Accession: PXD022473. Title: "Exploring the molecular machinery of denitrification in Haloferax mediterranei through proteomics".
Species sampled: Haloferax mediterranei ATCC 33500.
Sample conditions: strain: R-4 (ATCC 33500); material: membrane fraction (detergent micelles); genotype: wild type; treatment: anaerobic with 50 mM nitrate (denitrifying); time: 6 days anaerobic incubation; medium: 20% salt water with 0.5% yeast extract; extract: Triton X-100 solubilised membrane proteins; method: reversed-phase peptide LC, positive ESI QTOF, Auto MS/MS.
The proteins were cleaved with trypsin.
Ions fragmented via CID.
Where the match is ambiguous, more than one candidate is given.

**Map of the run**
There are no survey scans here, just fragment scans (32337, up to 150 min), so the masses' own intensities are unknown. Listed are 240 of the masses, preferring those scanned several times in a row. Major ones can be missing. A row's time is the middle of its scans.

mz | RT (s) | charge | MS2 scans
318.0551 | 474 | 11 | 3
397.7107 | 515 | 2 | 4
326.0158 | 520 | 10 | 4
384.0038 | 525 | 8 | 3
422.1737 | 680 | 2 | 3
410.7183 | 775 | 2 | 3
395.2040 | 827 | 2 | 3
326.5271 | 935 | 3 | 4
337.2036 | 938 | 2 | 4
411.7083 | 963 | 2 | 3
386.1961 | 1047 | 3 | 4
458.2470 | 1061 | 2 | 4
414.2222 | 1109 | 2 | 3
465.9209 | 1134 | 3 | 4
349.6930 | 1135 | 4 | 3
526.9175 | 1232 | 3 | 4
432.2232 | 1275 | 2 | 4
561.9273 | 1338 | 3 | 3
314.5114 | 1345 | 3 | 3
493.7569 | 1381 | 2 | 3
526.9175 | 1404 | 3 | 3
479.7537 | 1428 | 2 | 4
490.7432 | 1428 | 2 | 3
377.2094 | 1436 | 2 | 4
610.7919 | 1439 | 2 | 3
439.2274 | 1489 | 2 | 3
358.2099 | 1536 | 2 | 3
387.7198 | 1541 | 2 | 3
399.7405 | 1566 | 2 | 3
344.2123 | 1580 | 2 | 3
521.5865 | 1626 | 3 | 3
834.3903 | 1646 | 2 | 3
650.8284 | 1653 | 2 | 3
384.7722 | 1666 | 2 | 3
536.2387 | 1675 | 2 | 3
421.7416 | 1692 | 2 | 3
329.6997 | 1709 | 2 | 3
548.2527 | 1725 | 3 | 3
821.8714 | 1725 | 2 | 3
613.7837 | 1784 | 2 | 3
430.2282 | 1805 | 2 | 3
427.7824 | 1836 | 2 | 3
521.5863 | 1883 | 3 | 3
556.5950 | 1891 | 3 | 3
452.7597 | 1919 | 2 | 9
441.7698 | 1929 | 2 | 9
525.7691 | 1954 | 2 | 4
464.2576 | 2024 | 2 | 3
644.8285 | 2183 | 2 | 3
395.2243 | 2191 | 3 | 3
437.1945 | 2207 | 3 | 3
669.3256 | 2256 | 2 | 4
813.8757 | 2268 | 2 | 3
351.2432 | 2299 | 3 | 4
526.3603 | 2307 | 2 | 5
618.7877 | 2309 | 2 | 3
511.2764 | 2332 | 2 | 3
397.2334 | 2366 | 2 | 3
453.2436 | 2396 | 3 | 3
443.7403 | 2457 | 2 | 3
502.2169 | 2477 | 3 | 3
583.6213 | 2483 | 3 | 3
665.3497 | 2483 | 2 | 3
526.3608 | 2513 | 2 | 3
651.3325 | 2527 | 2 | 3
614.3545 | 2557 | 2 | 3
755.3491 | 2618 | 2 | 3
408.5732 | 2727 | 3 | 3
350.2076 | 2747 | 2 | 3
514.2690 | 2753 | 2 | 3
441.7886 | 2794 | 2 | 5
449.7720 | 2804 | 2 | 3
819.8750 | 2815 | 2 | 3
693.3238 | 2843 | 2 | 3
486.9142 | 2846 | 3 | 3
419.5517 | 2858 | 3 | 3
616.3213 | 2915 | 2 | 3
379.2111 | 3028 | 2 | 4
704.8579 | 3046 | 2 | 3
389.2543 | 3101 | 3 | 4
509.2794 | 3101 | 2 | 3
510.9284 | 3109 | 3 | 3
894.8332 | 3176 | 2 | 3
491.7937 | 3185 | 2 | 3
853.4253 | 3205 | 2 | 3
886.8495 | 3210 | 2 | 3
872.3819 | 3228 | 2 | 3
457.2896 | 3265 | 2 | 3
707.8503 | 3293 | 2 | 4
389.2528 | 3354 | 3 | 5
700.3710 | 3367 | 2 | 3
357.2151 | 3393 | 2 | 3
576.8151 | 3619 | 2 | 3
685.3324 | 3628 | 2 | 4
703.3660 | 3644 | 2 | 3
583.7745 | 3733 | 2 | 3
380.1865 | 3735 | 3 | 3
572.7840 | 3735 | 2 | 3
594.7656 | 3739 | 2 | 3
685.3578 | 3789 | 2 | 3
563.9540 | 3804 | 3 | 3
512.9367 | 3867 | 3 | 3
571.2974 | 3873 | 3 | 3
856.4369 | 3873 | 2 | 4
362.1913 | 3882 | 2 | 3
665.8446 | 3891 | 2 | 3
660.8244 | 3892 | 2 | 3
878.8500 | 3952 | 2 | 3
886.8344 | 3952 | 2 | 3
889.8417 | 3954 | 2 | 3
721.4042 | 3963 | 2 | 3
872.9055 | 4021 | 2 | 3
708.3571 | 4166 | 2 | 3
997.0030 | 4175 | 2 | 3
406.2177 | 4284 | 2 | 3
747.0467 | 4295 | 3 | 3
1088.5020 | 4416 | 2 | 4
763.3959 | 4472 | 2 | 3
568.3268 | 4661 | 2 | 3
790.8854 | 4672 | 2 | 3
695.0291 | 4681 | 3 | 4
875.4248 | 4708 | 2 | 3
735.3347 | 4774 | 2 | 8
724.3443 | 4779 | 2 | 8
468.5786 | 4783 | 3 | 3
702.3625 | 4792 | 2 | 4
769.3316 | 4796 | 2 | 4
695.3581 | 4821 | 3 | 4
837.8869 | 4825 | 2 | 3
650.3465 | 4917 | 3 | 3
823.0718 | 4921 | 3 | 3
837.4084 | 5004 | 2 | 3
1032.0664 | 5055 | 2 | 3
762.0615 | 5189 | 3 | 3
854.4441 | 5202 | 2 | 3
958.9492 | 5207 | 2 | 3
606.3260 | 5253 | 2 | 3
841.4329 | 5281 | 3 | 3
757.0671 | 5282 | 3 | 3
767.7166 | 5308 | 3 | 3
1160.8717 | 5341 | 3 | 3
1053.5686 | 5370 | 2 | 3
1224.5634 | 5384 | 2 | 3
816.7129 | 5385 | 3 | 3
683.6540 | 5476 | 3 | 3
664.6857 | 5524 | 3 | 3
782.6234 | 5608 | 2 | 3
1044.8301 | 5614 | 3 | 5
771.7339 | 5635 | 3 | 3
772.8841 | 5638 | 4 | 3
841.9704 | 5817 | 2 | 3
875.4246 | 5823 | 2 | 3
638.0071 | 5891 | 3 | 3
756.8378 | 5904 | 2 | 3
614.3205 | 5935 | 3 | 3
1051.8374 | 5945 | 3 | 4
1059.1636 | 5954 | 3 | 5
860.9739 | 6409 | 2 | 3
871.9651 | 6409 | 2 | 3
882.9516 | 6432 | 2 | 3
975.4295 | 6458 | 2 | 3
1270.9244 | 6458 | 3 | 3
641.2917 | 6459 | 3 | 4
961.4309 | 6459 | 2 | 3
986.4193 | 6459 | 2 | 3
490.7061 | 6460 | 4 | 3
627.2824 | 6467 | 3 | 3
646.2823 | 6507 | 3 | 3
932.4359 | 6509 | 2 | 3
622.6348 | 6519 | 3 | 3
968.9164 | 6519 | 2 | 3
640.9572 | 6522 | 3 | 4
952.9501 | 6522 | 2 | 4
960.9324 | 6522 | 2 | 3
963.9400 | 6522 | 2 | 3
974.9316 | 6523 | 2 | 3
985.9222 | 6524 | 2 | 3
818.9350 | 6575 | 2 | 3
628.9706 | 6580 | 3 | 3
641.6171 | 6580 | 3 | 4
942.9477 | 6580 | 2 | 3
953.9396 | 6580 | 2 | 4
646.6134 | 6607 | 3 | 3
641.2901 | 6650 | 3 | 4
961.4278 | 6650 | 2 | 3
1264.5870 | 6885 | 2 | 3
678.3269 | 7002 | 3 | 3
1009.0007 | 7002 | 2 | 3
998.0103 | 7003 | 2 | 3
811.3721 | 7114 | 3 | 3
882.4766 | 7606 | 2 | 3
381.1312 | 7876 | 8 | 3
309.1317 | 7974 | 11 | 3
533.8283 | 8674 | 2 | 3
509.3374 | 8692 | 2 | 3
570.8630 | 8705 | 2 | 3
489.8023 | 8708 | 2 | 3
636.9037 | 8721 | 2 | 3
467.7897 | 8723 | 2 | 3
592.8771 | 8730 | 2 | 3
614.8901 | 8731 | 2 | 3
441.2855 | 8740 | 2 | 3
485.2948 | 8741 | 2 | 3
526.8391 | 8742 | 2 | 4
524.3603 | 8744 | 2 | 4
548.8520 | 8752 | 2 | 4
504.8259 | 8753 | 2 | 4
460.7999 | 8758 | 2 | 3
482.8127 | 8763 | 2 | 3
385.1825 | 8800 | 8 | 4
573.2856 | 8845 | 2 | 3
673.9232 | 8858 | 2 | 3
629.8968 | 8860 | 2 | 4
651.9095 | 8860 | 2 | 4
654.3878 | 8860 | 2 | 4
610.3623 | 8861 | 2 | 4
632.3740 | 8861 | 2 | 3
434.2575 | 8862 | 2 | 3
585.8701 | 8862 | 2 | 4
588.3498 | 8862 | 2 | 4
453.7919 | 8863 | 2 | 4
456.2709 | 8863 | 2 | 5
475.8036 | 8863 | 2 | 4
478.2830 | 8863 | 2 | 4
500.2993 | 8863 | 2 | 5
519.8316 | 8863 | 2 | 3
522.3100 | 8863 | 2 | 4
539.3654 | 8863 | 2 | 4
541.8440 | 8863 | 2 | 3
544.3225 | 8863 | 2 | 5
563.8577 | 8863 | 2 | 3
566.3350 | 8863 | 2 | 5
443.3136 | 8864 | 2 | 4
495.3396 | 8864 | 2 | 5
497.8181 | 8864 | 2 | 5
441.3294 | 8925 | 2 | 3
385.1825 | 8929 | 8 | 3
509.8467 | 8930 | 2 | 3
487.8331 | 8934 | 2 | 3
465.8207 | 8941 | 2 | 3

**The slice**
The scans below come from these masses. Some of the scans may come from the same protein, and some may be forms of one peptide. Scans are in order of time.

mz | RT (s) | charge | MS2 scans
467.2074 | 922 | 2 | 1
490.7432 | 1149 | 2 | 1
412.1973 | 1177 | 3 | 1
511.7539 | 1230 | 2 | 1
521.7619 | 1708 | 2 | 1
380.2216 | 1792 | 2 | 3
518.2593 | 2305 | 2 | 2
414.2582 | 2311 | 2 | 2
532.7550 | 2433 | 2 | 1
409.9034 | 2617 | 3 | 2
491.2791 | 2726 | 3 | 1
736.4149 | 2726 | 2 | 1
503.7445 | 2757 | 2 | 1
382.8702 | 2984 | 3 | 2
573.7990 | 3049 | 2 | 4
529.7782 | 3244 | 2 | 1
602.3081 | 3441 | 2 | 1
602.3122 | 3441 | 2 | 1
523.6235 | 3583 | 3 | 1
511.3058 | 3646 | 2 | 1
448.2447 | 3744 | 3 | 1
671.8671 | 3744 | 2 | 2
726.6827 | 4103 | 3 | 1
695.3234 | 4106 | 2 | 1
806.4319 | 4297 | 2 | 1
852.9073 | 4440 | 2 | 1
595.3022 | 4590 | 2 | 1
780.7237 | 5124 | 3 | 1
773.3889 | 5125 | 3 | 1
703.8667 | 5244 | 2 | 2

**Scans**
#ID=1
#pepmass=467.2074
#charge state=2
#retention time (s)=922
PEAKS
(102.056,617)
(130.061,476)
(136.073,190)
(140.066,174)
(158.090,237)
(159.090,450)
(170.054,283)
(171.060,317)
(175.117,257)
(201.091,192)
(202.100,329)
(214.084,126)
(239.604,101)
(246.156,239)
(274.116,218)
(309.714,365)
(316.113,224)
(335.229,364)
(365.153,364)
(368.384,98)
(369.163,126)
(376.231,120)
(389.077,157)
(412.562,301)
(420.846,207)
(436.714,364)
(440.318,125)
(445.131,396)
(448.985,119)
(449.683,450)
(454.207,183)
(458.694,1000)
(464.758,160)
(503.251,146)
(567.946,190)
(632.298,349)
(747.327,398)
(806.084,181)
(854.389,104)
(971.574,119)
Peak labels: 102.056 imm(E), 158.090 y1-NH3, 159.090 imm(W), 175.117 y1, 246.156 y2, 274.116 a2, 458.694 parent-NH3 2+, 503.251 y4, 632.298 y5, 747.327 y6
Call: WDEQEAR (0.98)
Source protein: Nodulation protein (cysH, I3R3J2)

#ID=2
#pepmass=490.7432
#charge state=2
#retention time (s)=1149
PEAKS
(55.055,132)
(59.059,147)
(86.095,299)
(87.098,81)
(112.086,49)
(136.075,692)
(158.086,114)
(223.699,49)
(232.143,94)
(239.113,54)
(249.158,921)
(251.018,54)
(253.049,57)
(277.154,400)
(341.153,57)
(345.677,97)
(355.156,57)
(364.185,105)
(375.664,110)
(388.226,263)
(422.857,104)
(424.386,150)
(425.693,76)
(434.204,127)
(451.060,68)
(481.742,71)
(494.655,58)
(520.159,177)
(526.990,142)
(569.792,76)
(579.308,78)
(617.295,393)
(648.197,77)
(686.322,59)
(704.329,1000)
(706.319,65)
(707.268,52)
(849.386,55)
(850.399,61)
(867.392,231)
Peak labels: 86.095 imm(L/I), 112.086 imm(R-NH3), 136.075 imm(Y), 232.143 y2, 249.158 a2, 277.154 b2, 364.185 b3, 388.226 y4, 425.693 y8-NH3 2+, 434.204 y8 2+, 481.742 parent-H2O 2+, 617.295 y6, 686.322 y7-H2O, 704.329 y7, 849.386 y8-H2O, 867.392 y8
Call: LYSNDGVGR (0.99)
Source protein: Methyltransferase domain-containing protein (C439_06805, M0J3F6)

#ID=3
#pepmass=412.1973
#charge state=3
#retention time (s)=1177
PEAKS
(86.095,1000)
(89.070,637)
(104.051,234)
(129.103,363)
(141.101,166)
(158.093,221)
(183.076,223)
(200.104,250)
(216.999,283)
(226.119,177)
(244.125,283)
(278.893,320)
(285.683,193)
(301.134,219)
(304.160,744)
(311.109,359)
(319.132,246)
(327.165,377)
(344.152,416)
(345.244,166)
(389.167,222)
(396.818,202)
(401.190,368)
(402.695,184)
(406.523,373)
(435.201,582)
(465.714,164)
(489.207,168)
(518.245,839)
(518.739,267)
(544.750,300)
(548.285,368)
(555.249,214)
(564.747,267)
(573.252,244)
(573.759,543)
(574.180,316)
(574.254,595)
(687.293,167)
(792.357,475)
Peak labels: 86.095 imm(L/I), 104.051 imm(M), 158.093 y1-NH3, 183.076 b2-NH3, 200.104 b2, 304.160 y2, 344.152 b6 2+, 406.523 parent-NH3 3+, 435.201 y3, 518.245 y8 2+, 548.285 y4, 555.249 b5-NH3, 573.759 y9-NH3 2+, 687.293 b6, 792.357 y6
Call: AQDKEDLMER (0.99)
Source protein: Nodulation protein (cysH, I3R3J2)

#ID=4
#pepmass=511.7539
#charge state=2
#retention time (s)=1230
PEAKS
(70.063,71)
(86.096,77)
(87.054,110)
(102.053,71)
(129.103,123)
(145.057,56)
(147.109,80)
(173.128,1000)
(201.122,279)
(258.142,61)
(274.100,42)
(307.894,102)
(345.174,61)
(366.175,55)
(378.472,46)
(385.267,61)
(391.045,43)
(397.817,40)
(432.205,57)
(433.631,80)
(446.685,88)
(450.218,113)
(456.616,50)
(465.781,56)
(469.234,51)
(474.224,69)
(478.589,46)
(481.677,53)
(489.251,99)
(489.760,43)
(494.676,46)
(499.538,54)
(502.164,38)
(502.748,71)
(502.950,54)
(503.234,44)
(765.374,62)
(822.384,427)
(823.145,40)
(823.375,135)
Peak labels: 86.096 imm(L/I), 129.103 y1-H2O, 173.128 a2, 201.122 b2, 258.142 b3, 274.100 int GSE, 345.174 b4, 432.205 y4-H2O, 450.218 y4, 474.224 b5, 502.748 parent-H2O 2+, 503.234 parent-NH3 2+, 765.374 y7, 822.384 y8
Call: SLGSEVSTDK (0.99)
Source protein: Nodulation protein (cysH, I3R3J2)

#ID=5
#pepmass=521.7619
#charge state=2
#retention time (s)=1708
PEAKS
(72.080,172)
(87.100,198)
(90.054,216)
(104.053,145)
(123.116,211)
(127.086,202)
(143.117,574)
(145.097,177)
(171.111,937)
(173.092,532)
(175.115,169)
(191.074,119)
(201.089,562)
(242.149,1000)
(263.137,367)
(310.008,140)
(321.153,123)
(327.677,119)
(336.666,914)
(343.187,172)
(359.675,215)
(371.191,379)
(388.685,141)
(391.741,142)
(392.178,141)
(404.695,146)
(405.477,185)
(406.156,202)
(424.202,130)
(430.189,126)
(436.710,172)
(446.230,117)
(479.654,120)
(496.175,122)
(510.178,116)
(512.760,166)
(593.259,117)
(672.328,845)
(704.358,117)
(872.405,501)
Peak labels: 72.080 imm(V), 143.117 a2, 171.111 b2, 175.115 y1, 242.149 b3, 336.666 y6 2+, 371.191 b4, 392.178 y7-H2O 2+, 436.710 y8 2+, 446.230 y4, 512.760 parent-H2O 2+, 672.328 y6, 872.405 y8
Call: GLAEPEDGVR (0.50)
Source protein: Pyridine nucleotide-disulfide oxidoreductase (hcaD, I3R0U9), if the peptide is right

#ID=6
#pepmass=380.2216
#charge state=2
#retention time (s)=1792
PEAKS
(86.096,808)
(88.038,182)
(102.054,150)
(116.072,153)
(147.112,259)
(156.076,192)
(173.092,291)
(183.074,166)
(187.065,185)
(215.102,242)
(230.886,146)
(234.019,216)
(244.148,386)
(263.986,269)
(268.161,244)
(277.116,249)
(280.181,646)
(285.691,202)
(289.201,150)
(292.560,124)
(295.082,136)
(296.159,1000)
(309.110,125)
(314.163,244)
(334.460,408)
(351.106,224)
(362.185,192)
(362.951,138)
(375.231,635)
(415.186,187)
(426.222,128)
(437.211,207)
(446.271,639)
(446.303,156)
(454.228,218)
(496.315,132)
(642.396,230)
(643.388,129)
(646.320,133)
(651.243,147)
Peak labels: 86.096 imm(L/I), 102.054 a1, 173.092 a2, 183.074 b2-H2O, 280.181 y5 2+, 296.159 b3-H2O, 375.231 y3, 446.271 y4, 454.228 b5-H2O
Call: EAIASLR (0.40)
Source protein: 5-methylthioadenosine/S-adenosylhomocysteine deaminase (ssnA, I3R0Z8), if the peptide is right

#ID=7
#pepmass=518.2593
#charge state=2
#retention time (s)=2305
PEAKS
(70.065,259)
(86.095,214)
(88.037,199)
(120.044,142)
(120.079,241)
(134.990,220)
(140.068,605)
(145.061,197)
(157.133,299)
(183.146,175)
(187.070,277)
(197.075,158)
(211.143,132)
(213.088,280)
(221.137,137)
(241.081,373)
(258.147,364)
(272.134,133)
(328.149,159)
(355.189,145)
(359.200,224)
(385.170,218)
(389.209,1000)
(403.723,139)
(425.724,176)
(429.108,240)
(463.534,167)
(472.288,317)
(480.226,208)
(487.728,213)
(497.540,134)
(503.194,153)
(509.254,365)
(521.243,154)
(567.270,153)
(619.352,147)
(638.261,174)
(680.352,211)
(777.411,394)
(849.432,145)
Peak labels: 70.065 imm(P), 86.095 imm(L/I), 120.079 imm(F), 187.070 b2, 359.200 y3, 472.288 y4, 509.254 parent-H2O 2+, 619.352 y5, 849.432 y7
Call: ADETFISPR (0.99)
Source protein: Nodulation protein (cysH, I3R3J2)

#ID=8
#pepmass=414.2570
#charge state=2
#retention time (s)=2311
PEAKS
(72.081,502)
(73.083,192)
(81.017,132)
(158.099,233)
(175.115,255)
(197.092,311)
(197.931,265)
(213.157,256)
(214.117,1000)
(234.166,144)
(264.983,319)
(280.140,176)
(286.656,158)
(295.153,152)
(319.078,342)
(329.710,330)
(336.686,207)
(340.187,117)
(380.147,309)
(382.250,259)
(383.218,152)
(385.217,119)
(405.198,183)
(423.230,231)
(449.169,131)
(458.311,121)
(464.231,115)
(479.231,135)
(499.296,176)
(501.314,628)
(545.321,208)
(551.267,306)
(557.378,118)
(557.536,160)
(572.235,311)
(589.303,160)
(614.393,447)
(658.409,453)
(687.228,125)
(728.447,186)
Peak labels: 72.081 imm(V), 197.092 b2-NH3, 214.117 b2, 385.217 y3-NH3, 501.314 y4, 614.393 y5, 728.447 y6
Call: VNIVINR (0.95)
Source protein: Pyridine nucleotide-disulfide oxidoreductase (hcaD, I3R0U9)

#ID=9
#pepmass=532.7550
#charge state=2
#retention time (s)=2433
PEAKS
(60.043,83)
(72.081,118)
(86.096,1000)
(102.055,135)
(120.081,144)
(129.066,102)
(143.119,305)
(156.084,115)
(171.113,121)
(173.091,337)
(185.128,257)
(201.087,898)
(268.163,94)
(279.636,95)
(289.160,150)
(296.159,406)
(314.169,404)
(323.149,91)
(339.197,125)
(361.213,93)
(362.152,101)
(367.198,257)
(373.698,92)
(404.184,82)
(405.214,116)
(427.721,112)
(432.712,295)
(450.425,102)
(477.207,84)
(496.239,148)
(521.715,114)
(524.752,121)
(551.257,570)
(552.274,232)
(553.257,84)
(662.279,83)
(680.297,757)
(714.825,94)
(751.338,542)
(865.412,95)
Peak labels: 86.096 imm(L/I), 102.055 a1, 120.081 imm(F), 173.091 a2, 185.128 int AL, 201.087 b2, 289.160 y3, 296.159 b3-H2O, 314.169 b3, 367.198 b4-H2O, 404.184 y4, 432.712 y8 2+, 496.239 b5-H2O, 551.257 y5, 662.279 y6-H2O, 680.297 y6, 751.338 y7
Call: EALAEFDGGR (0.99)
Source protein: Pyridine nucleotide-disulfide oxidoreductase (hcaD, I3R0U9)

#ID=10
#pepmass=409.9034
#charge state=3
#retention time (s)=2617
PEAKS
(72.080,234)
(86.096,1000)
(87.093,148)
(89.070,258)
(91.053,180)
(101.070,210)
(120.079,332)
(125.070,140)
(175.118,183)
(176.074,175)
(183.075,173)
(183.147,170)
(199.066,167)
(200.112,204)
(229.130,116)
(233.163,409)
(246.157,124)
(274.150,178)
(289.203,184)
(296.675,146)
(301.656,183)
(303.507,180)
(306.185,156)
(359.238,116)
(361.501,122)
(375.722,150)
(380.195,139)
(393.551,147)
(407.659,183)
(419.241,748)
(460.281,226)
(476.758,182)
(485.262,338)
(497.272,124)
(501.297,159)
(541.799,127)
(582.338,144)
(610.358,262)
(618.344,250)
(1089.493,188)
Peak labels: 72.080 imm(V), 86.096 imm(L/I), 101.070 imm(Q), 120.079 imm(F), 175.118 y1, 274.150 y4 2+, 296.675 b6-H2O 2+, 419.241 y3, 497.272 b5, 610.358 b6, 618.344 y5
Call: KVPN(deam)GIAQPFR (0.80)
Source protein: Methyltransferase domain-containing protein (C439_06805, M0J3F6), if the peptide is right

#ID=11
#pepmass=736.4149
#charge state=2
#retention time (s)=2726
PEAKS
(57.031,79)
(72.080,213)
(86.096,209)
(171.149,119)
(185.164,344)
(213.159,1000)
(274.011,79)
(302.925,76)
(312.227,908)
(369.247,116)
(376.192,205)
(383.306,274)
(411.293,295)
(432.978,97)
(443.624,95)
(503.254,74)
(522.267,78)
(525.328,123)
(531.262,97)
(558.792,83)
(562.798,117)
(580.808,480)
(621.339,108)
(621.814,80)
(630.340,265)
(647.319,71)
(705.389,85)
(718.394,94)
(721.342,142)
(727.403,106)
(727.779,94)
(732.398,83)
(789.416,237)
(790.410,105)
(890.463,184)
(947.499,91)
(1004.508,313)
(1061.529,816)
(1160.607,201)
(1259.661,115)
Peak labels: 72.080 imm(V), 86.096 imm(L/I), 185.164 a2, 213.159 b2, 312.227 b3, 376.192 y3, 411.293 b4, 522.267 y12-H2O 2+, 531.262 y12 2+, 580.808 y13 2+, 621.339 y14-H2O 2+, 621.814 y14-NH3 2+, 630.340 y14 2+, 727.403 parent-H2O 2+, 732.398 y7, 789.416 y8, 890.463 y9, 1004.508 y11, 1061.529 y12, 1160.607 y13, 1259.661 y14
Call: IVVVGGGTGGTVVSNR (0.99)
Source protein: Pyridine nucleotide-disulfide oxidoreductase (hcaD, I3R0U9)

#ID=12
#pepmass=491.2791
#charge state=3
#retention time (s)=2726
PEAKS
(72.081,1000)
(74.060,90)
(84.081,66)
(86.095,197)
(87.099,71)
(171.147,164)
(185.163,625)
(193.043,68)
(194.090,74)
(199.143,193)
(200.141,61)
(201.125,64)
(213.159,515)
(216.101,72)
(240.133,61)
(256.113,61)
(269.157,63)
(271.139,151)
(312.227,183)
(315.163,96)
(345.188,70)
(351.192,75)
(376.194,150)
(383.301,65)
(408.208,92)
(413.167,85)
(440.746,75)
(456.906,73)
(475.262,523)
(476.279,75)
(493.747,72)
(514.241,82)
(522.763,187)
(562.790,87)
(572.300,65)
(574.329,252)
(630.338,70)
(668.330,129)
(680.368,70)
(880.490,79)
The same neutral mass as scan 11, at another charge and at about the same time. The peaks in common include that scan's b2, b3, y3 and y14 2+.
Peak labels: 72.081 imm(V), 74.060 imm(T), 86.095 imm(L/I), 171.147 int VV-CO, 185.163 a2, 199.143 int VV, 201.125 int TV, 213.159 b2, 271.139 int VGGG, 312.227 b3, 315.163 int GGTV, 376.194 y3, 475.262 y4, 574.329 y5, 630.338 y14 2+, 880.490 b11-H2O
Call: IVVVGGGTGGTVVSNR (0.90)
Source protein: Pyridine nucleotide-disulfide oxidoreductase (hcaD, I3R0U9)

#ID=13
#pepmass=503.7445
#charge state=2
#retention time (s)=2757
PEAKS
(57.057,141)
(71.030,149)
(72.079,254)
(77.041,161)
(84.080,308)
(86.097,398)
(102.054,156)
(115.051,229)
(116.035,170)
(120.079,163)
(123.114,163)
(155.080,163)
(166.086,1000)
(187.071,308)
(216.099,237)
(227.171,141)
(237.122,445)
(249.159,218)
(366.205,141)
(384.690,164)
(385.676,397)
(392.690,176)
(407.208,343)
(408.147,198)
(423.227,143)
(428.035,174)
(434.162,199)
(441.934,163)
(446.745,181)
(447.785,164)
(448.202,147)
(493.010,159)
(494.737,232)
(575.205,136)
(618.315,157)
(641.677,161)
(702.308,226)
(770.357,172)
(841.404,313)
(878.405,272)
Peak labels: 120.079 imm(F), 166.086 y1, 216.099 b3, 237.122 y2, 385.676 b8 2+, 494.737 parent-H2O 2+, 770.357 b8, 841.404 b9, 878.405 y8
Call: AGSAAHFQAF (0.25)
Source protein: Pyridine nucleotide-disulfide oxidoreductase (hcaD, I3R0U9), if the peptide is right

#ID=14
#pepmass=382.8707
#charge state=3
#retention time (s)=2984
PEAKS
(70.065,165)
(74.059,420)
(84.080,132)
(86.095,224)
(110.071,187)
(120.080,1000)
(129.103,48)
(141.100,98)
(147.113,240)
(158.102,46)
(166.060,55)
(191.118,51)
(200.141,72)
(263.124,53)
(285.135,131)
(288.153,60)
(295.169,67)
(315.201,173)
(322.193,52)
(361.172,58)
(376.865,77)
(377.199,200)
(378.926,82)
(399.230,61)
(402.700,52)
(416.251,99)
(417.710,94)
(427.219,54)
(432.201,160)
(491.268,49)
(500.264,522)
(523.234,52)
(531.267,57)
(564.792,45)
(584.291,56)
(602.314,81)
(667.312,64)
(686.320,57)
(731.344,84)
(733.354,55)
Peak labels: 70.065 imm(P), 74.059 y1 2+, 84.080 imm(K-NH3), 86.095 imm(L/I), 110.071 imm(H), 120.080 imm(F), 129.103 y1-H2O, 147.113 y1, 285.135 int FH, 315.201 y3, 376.865 parent-H2O 3+, 377.199 parent-NH3 3+, 399.230 y4-NH3, 416.251 y4, 432.201 b3, 491.268 y9-H2O 2+, 500.264 y9 2+, 531.267 y5, 602.314 y6, 731.344 b6
Call: FFHLADTPAK (0.99)
Source protein: Methyltransferase domain-containing protein (C439_06805, M0J3F6)

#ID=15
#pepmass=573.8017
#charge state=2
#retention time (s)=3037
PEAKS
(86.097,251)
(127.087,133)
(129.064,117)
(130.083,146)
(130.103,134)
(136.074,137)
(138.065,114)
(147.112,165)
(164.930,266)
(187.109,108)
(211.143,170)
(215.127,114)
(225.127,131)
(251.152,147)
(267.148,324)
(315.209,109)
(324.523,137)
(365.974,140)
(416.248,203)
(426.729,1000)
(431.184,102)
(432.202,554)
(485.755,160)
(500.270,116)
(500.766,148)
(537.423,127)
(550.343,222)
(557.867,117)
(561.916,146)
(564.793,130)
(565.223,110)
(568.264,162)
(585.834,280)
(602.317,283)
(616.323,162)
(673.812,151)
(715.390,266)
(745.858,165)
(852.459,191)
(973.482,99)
Same neutral mass as scan 14, at another charge. The peaks in common include scan 14's b3, y1, y3, y4, y6 and y9 2+.
Peak labels: 86.097 imm(L/I), 147.112 y1, 251.152 int HL, 267.148 a2, 315.209 y3, 416.248 y4, 426.729 y8 2+, 432.202 b3, 500.270 y9 2+, 564.793 parent-H2O 2+, 602.317 y6, 616.323 b5, 715.390 y7, 852.459 y8
Call: FFHLADTPAK (0.99)
Source protein: Methyltransferase domain-containing protein (C439_06805, M0J3F6)

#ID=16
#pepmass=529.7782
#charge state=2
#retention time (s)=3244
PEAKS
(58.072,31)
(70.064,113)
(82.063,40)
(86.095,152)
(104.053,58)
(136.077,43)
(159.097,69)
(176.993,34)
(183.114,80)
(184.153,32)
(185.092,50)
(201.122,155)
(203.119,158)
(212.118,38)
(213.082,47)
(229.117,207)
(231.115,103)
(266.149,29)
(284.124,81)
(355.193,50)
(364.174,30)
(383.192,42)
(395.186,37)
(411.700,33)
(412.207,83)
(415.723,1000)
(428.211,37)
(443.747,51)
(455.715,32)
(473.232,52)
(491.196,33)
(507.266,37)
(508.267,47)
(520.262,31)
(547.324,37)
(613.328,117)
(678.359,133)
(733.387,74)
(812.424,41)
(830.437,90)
Peak labels: 70.064 imm(P), 86.095 imm(L/I), 201.122 a2, 229.117 b2, 284.124 int PDA, 383.192 int PDAV, 415.723 y8 2+, 473.232 y9 2+, 547.324 y5, 733.387 y7, 812.424 y8-H2O, 830.437 y8
Call: LDPDAVPGFK (0.90)
Source protein: Pyridine nucleotide-disulfide oxidoreductase (hcaD, I3R0U9)

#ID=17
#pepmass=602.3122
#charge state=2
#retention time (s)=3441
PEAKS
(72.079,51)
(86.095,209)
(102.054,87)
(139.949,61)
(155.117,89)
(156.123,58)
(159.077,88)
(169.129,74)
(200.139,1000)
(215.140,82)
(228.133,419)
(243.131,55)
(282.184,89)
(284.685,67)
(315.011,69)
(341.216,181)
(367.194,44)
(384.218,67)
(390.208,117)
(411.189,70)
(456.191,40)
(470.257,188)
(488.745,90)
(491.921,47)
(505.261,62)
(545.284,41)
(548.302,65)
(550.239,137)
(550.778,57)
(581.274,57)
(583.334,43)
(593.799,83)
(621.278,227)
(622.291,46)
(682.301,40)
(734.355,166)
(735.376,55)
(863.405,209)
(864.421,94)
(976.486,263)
Peak labels: 86.095 imm(L/I), 102.054 imm(E), 159.077 int GT, 200.139 a2, 215.140 int LE-CO, 228.133 b2, 243.131 int LE, 341.216 b3, 390.208 y4, 470.257 b4, 488.745 y9 2+, 545.284 y10 2+, 550.239 y5, 583.334 b5, 593.799 parent-NH3 2+, 621.278 y6, 734.355 y7, 863.405 y8, 976.486 y9
Call: NILEIAC(cam)GTGR (0.99)
Source protein: Methyltransferase domain-containing protein (C439_06805, M0J3F6)

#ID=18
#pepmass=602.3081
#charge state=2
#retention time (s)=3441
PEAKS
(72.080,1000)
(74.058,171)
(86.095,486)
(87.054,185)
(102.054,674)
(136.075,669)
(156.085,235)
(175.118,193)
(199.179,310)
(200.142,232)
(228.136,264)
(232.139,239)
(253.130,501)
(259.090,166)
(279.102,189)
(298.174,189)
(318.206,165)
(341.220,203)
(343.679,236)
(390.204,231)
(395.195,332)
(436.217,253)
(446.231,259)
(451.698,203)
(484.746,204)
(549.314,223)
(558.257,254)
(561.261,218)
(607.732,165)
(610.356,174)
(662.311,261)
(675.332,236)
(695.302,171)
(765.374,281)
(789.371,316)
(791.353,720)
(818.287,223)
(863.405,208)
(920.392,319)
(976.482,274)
Same precursor as scan 17 and at about the same time. Shared peaks include scan 17's b2, b3, y4, y8 and y9.
Peak labels: 86.095 imm(L/I), 87.054 a1, 102.054 imm(E), 175.118 y1, 200.142 a2, 228.136 b2, 232.139 y2, 341.220 b3, 390.204 y4, 863.405 y8, 976.482 y9
Call: NILEIAC(cam)GTGR (0.90)
Source protein: Methyltransferase domain-containing protein (C439_06805, M0J3F6)
Another precursor seems to contribute: YDPSLVNVEETDDVGR (3+, m/z 603.29): 446.231 y4, 561.261 y5, 662.311 y6, 675.332 b6, 789.371 b7, 791.353 y7, 920.392 y8

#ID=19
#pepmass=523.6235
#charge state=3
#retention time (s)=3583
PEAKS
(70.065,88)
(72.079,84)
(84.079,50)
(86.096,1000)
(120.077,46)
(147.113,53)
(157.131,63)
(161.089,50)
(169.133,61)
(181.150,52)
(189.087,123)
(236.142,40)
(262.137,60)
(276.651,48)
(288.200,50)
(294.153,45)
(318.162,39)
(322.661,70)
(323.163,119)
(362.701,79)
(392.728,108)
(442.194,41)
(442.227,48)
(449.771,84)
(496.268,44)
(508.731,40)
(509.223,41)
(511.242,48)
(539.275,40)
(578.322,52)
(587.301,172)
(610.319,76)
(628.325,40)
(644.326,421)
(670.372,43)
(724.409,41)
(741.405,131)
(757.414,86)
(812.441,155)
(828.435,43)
Peak labels: 70.065 imm(P), 72.079 imm(V), 84.079 imm(K-NH3), 86.096 imm(L/I), 147.113 y1, 262.137 y2, 294.153 y5 2+, 322.661 y6 2+, 362.701 b7-NH3 2+, 539.275 b5-H2O, 587.301 y5, 644.326 y6, 670.372 b6, 741.405 b7, 757.414 y7, 812.441 b8, 828.435 y8
Call: EKEAVLAALGPVEDK (0.99)
Source protein: Methyltransferase domain-containing protein (C439_06805, M0J3F6)

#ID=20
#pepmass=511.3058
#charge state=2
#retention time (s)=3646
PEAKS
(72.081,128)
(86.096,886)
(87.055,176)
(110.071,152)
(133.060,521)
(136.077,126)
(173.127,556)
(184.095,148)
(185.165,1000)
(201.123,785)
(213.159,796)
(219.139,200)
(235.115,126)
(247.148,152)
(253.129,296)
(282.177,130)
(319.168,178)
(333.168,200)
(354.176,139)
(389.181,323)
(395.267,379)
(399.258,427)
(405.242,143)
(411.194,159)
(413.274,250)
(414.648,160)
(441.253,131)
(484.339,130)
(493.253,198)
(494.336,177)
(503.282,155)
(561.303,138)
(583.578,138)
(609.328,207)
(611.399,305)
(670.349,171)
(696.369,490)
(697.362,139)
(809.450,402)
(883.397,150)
Peak labels: 72.081 imm(V), 86.096 imm(L/I), 110.071 imm(H), 173.127 int LS-CO, 185.165 a2, 201.123 int LS, 213.159 b2, 253.129 y2, 354.176 y3, 395.267 b4-H2O, 399.258 int VLSV, 411.194 y4, 413.274 b4, 494.336 b5-H2O, 609.328 y6, 696.369 y7, 809.450 y8
Call: LVLSVVGTPH (0.99)
Source protein: Pyridine nucleotide-disulfide oxidoreductase (hcaD, I3R0U9)

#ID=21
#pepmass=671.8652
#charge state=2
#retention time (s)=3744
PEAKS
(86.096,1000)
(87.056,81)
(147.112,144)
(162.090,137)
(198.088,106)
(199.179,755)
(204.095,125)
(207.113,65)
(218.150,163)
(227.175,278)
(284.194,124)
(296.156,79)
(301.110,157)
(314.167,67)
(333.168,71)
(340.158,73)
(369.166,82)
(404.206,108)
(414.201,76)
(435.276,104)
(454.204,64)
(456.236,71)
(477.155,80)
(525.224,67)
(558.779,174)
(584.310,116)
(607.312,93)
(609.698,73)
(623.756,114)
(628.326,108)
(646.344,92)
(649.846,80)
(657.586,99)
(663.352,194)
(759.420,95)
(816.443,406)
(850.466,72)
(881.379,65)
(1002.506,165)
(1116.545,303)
Peak labels: 86.096 imm(L/I), 87.056 imm(N), 147.112 y1, 199.179 a2, 218.150 y2, 227.175 b2, 404.206 y4, 456.236 b4, 558.779 y11 2+, 584.310 b6, 628.326 y6-H2O, 646.344 y6, 663.352 parent-NH3 2+, 759.420 y7, 816.443 y8, 1002.506 y10, 1116.545 y11
Call: LLNDAGLELADAK (0.99)
Source protein: Methyltransferase domain-containing protein (C439_06805, M0J3F6)

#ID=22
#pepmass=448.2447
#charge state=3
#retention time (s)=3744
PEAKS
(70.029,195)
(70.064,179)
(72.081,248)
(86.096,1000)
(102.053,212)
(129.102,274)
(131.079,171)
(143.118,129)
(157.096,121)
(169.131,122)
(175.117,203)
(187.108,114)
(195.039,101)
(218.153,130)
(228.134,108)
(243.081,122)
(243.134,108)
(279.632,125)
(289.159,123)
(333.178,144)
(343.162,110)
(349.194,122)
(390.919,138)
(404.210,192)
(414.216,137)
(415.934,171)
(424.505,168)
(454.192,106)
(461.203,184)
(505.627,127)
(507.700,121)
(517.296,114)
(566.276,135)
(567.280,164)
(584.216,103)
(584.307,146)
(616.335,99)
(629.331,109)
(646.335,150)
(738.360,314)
The same neutral mass as scan 21, in a different charge state and at about the same time. The peaks in common include that scan's b6, y2, y4 and y6.
Peak labels: 86.096 imm(L/I), 129.102 y1-H2O, 218.153 y2, 333.178 y3, 343.162 int LND, 404.210 y4, 517.296 y5, 567.280 b6-NH3, 584.307 b6, 646.335 y6
Call: LLNDAGLELADAK (0.99)
Source protein: Methyltransferase domain-containing protein (C439_06805, M0J3F6)

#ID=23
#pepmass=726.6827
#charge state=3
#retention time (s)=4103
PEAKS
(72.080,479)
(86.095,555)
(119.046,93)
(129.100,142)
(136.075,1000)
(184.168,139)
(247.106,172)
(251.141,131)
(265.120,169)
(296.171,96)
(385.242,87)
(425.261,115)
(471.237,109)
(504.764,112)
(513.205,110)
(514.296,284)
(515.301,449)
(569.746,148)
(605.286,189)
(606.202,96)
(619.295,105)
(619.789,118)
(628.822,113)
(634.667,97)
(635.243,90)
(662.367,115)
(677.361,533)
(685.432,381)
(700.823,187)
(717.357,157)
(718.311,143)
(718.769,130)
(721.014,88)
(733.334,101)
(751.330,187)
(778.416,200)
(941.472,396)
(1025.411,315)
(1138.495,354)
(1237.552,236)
Peak labels: 72.080 imm(V), 86.095 imm(L/I), 136.075 imm(Y), 471.237 y7 2+, 513.205 b9 2+, 514.296 y4, 569.746 b10 2+, 619.295 b11 2+, 677.361 y5, 700.823 b12 2+, 721.014 parent-NH3 3+, 751.330 b13 2+, 778.416 y6, 941.472 y7, 1025.411 b9, 1138.495 b10, 1237.552 b11
Call: DQGLHEDTELVYTYPIER (0.90)
Source protein: Pyridine nucleotide-disulfide oxidoreductase (hcaD, I3R0U9)

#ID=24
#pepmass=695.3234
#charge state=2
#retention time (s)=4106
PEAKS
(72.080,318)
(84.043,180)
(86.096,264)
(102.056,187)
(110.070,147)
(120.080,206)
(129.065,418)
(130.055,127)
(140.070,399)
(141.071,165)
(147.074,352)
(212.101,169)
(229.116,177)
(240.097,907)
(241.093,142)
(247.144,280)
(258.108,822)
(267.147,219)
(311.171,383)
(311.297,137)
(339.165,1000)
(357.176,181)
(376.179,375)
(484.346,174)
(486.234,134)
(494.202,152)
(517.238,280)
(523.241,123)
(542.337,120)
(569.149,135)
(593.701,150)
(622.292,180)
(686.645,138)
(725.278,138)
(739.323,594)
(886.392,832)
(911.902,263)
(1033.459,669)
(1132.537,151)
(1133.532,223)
Peak labels: 72.080 imm(V), 84.043 imm(E-H2O), 102.056 a1, 120.080 imm(F), 240.097 b2-H2O, 247.144 int VF, 258.108 b2, 339.165 b3-H2O, 357.176 b3, 376.179 y3, 486.234 b4-H2O, 517.238 y8 2+, 739.323 y6, 886.392 y7, 1033.459 y8, 1132.537 y9
Call: EQVFFDTFNDK (0.99)
Source protein: Methyltransferase domain-containing protein (C439_06805, M0J3F6)

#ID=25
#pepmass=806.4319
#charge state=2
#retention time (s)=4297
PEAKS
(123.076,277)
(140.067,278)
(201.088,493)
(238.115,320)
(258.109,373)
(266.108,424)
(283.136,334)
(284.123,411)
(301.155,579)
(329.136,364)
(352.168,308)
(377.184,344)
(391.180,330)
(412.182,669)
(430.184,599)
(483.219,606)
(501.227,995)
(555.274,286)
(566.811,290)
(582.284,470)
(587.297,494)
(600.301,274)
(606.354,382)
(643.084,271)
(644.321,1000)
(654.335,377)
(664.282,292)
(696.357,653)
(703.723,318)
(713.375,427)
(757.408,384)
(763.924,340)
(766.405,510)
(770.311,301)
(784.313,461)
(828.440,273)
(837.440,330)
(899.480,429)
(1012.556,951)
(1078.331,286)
Compared with scan 19, this peptide measures about 43.00 Da heavier. Shared peaks include scan 19's y5, y6, y7 and y8. Shifted by that mass: that scan's b6 to 713.375.
Peak labels: 201.088 int EA, 283.136 b2-H2O, 284.123 b2-NH3, 301.155 b2, 391.180 y3, 412.182 b3-H2O, 430.184 b3, 483.219 b4-H2O, 501.227 b4, 582.284 b5-H2O, 587.297 y5, 600.301 b5, 644.321 y6, 696.357 b6-NH3, 713.375 b6, 757.408 y7, 766.405 b7-H2O, 828.440 y8, 837.440 b8-H2O, 899.480 y9, 1012.556 y10
Call: EK(carb)EAVLAALGPVEDK (0.80); alternatively (carb)-EKEAVLAALGPVEDK (0.10)
The site of the modification is ambiguous.
Source protein: Methyltransferase domain-containing protein (C439_06805, M0J3F6)

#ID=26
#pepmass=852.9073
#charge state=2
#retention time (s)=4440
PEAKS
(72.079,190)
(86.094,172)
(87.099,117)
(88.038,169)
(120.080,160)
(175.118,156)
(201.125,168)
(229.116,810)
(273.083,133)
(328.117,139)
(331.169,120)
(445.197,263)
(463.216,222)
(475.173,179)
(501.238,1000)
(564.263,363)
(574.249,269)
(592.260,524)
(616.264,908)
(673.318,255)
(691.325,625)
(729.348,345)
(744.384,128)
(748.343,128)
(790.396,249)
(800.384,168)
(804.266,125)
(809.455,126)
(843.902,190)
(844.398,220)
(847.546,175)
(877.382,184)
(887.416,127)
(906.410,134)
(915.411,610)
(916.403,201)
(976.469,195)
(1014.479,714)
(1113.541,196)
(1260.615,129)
Peak labels: 72.079 imm(V), 86.094 imm(L/I), 88.038 imm(D), 120.080 imm(F), 175.118 y1, 201.125 a2, 229.116 b2, 463.216 int TDFV, 501.238 y4, 564.263 a5, 574.249 b5-H2O, 592.260 b5, 616.264 y5, 673.318 b6-H2O, 691.325 b6, 729.348 y6, 790.396 b7, 800.384 y7, 843.902 parent-H2O 2+, 844.398 parent-H2O 2+ iso1, 887.416 b8-H2O, 915.411 y8, 1014.479 y9, 1113.541 y10, 1260.615 y11
Call: VETDFVVDAIDPNDR (0.99)
Source protein: Pyridine nucleotide-disulfide oxidoreductase (hcaD, I3R0U9)

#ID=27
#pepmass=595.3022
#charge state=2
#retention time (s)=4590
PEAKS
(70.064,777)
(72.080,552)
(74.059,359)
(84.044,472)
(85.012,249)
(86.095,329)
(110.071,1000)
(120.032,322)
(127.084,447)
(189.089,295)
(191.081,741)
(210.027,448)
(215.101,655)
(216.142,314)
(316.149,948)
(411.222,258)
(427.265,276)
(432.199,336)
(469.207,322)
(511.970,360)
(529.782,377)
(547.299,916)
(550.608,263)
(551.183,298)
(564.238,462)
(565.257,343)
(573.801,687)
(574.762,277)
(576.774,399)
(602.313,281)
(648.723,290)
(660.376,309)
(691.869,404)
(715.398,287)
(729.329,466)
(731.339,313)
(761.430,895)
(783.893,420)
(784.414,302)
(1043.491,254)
Peak labels: 70.064 imm(P), 74.059 imm(T), 86.095 imm(L/I), 110.071 imm(H), 432.199 b3, 731.339 b6
Call: FFHLADTPAK(carb) (0.30)
Source protein: Methyltransferase domain-containing protein (C439_06805, M0J3F6), if the peptide is right

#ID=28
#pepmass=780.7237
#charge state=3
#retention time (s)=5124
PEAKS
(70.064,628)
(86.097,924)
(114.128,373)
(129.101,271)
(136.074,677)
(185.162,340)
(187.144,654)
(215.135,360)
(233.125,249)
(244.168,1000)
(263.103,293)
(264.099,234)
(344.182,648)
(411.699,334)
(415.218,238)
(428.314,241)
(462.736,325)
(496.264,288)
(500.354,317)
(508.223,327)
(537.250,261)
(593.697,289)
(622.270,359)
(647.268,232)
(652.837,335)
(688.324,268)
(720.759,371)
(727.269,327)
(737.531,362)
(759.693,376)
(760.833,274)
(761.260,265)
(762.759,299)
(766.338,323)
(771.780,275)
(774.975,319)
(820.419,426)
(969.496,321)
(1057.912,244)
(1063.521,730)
Peak labels: no assignments
Call: unknown

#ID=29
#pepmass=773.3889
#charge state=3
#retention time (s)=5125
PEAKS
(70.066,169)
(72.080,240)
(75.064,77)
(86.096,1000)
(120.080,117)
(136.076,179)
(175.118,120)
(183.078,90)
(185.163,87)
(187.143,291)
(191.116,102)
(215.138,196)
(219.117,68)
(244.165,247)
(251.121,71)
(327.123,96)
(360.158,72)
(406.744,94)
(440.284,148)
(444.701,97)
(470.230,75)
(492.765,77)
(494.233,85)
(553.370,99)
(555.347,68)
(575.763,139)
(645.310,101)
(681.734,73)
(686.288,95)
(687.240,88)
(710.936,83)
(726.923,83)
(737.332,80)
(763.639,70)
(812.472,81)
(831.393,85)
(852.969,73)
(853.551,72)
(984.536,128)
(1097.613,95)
Peak labels: 70.066 imm(P), 72.080 imm(V), 86.096 imm(L/I), 136.076 imm(Y), 187.143 a2, 215.138 b2, 244.165 y2, 406.744 y8 2+, 440.284 y4, 492.765 y10 2+, 553.370 y5, 812.472 y8, 984.536 y10, 1097.613 y11
Call: TLEATDAADVYAIGDTASLPVPK (0.90)
Source protein: Pyridine nucleotide-disulfide oxidoreductase (hcaD, I3R0U9)

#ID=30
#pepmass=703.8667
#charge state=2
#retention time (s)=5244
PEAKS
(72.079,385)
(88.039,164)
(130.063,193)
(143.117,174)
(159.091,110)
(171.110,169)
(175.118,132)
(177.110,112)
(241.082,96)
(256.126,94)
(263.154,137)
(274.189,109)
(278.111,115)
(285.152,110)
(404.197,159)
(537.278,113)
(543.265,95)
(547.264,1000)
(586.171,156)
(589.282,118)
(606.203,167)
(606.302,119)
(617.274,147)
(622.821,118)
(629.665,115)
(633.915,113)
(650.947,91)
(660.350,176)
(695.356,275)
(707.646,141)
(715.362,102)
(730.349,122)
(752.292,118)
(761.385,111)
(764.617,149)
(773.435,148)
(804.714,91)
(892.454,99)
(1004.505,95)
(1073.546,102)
Peak labels: 72.079 imm(V), 143.117 a2, 159.091 imm(W), 171.110 b2, 175.118 y1, 278.111 int YN, 537.278 y9 2+, 547.264 y5, 617.274 b5-NH3, 660.350 y6, 695.356 parent-NH3 2+, 730.349 b6-NH3, 773.435 y7, 1073.546 y9
Call: VAYNWLLPMGSR (0.99)
Source protein: Methyltransferase domain-containing protein (C439_06805, M0J3F6)

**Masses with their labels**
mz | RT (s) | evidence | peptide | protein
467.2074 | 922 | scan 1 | WDEQEAR | cysH
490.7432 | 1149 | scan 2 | LYSNDGVGR | Methyltransferase domain-containing protein (M0J3F6)
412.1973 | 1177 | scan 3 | AQDKEDLMER | cysH
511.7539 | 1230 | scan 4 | SLGSEVSTDK | cysH
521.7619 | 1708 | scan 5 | GLAEPEDGVR (only a guess) | hcaD, if the peptide is right
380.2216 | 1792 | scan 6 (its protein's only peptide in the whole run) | EAIASLR (only a guess) | ssnA, if the peptide is right (rests on one peptide)
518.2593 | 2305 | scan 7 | ADETFISPR | cysH
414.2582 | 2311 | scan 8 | VNIVINR | hcaD
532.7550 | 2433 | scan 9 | EALAEFDGGR | hcaD
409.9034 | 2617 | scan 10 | KVPN(deam)GIAQPFR (uncertain) | Methyltransferase domain-containing protein (M0J3F6), if the peptide is right
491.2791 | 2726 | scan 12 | IVVVGGGTGGTVVSNR | hcaD
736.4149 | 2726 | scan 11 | IVVVGGGTGGTVVSNR | hcaD
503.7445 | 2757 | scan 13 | AGSAAHFQAF (only a guess) | hcaD, if the peptide is right
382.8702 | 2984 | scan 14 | FFHLADTPAK | Methyltransferase domain-containing protein (M0J3F6)
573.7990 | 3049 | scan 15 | FFHLADTPAK | Methyltransferase domain-containing protein (M0J3F6)
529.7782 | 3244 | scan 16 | LDPDAVPGFK | hcaD
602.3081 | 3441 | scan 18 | NILEIAC(cam)GTGR | Methyltransferase domain-containing protein (M0J3F6)
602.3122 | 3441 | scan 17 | NILEIAC(cam)GTGR | Methyltransferase domain-containing protein (M0J3F6)
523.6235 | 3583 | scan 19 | EKEAVLAALGPVEDK | Methyltransferase domain-containing protein (M0J3F6)
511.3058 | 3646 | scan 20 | LVLSVVGTPH | hcaD
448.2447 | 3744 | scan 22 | LLNDAGLELADAK | Methyltransferase domain-containing protein (M0J3F6)
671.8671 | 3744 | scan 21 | LLNDAGLELADAK | Methyltransferase domain-containing protein (M0J3F6)
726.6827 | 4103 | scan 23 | DQGLHEDTELVYTYPIER | hcaD
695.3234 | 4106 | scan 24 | EQVFFDTFNDK | Methyltransferase domain-containing protein (M0J3F6)
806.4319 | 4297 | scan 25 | EK(carb)EAVLAALGPVEDK (site uncertain) | Methyltransferase domain-containing protein (M0J3F6)
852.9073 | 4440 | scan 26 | VETDFVVDAIDPNDR | hcaD
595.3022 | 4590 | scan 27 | FFHLADTPAK(carb) (only a guess) | Methyltransferase domain-containing protein (M0J3F6), if the peptide is right
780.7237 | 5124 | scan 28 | no label | -
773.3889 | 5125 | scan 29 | TLEATDAADVYAIGDTASLPVPK | hcaD
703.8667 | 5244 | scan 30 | VAYNWLLPMGSR | Methyltransferase domain-containing protein (M0J3F6)

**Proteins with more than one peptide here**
- Scans 1, 3, 4 and 7: 4 peptides of Nodulation protein (cysH, I3R3J2). These scans cover residues 189-204, 277-286 and 307-316 of its 323 residues.
- Scans 2, 14, 15, 17, 18, 19, 21, 22, 24, 25 and 30: 7 peptides of Methyltransferase domain-containing protein (C439_06805, M0J3F6). These scans cover residues 35-60, 123-132, 143-153 and 157-190 of its 255 residues. Scans 10 and 27 may belong here too.
- Scans 8, 9, 11, 12, 16, 20, 23, 26 and 29: 8 peptides of Pyridine nucleotide-disulfide oxidoreductase (hcaD, I3R0U9). These scans cover residues 5-20, 76-82, 115-124, 141-160, 179-196, 218-232 and 276-298 of its 381 residues. Scans 5 and 13 may belong here too.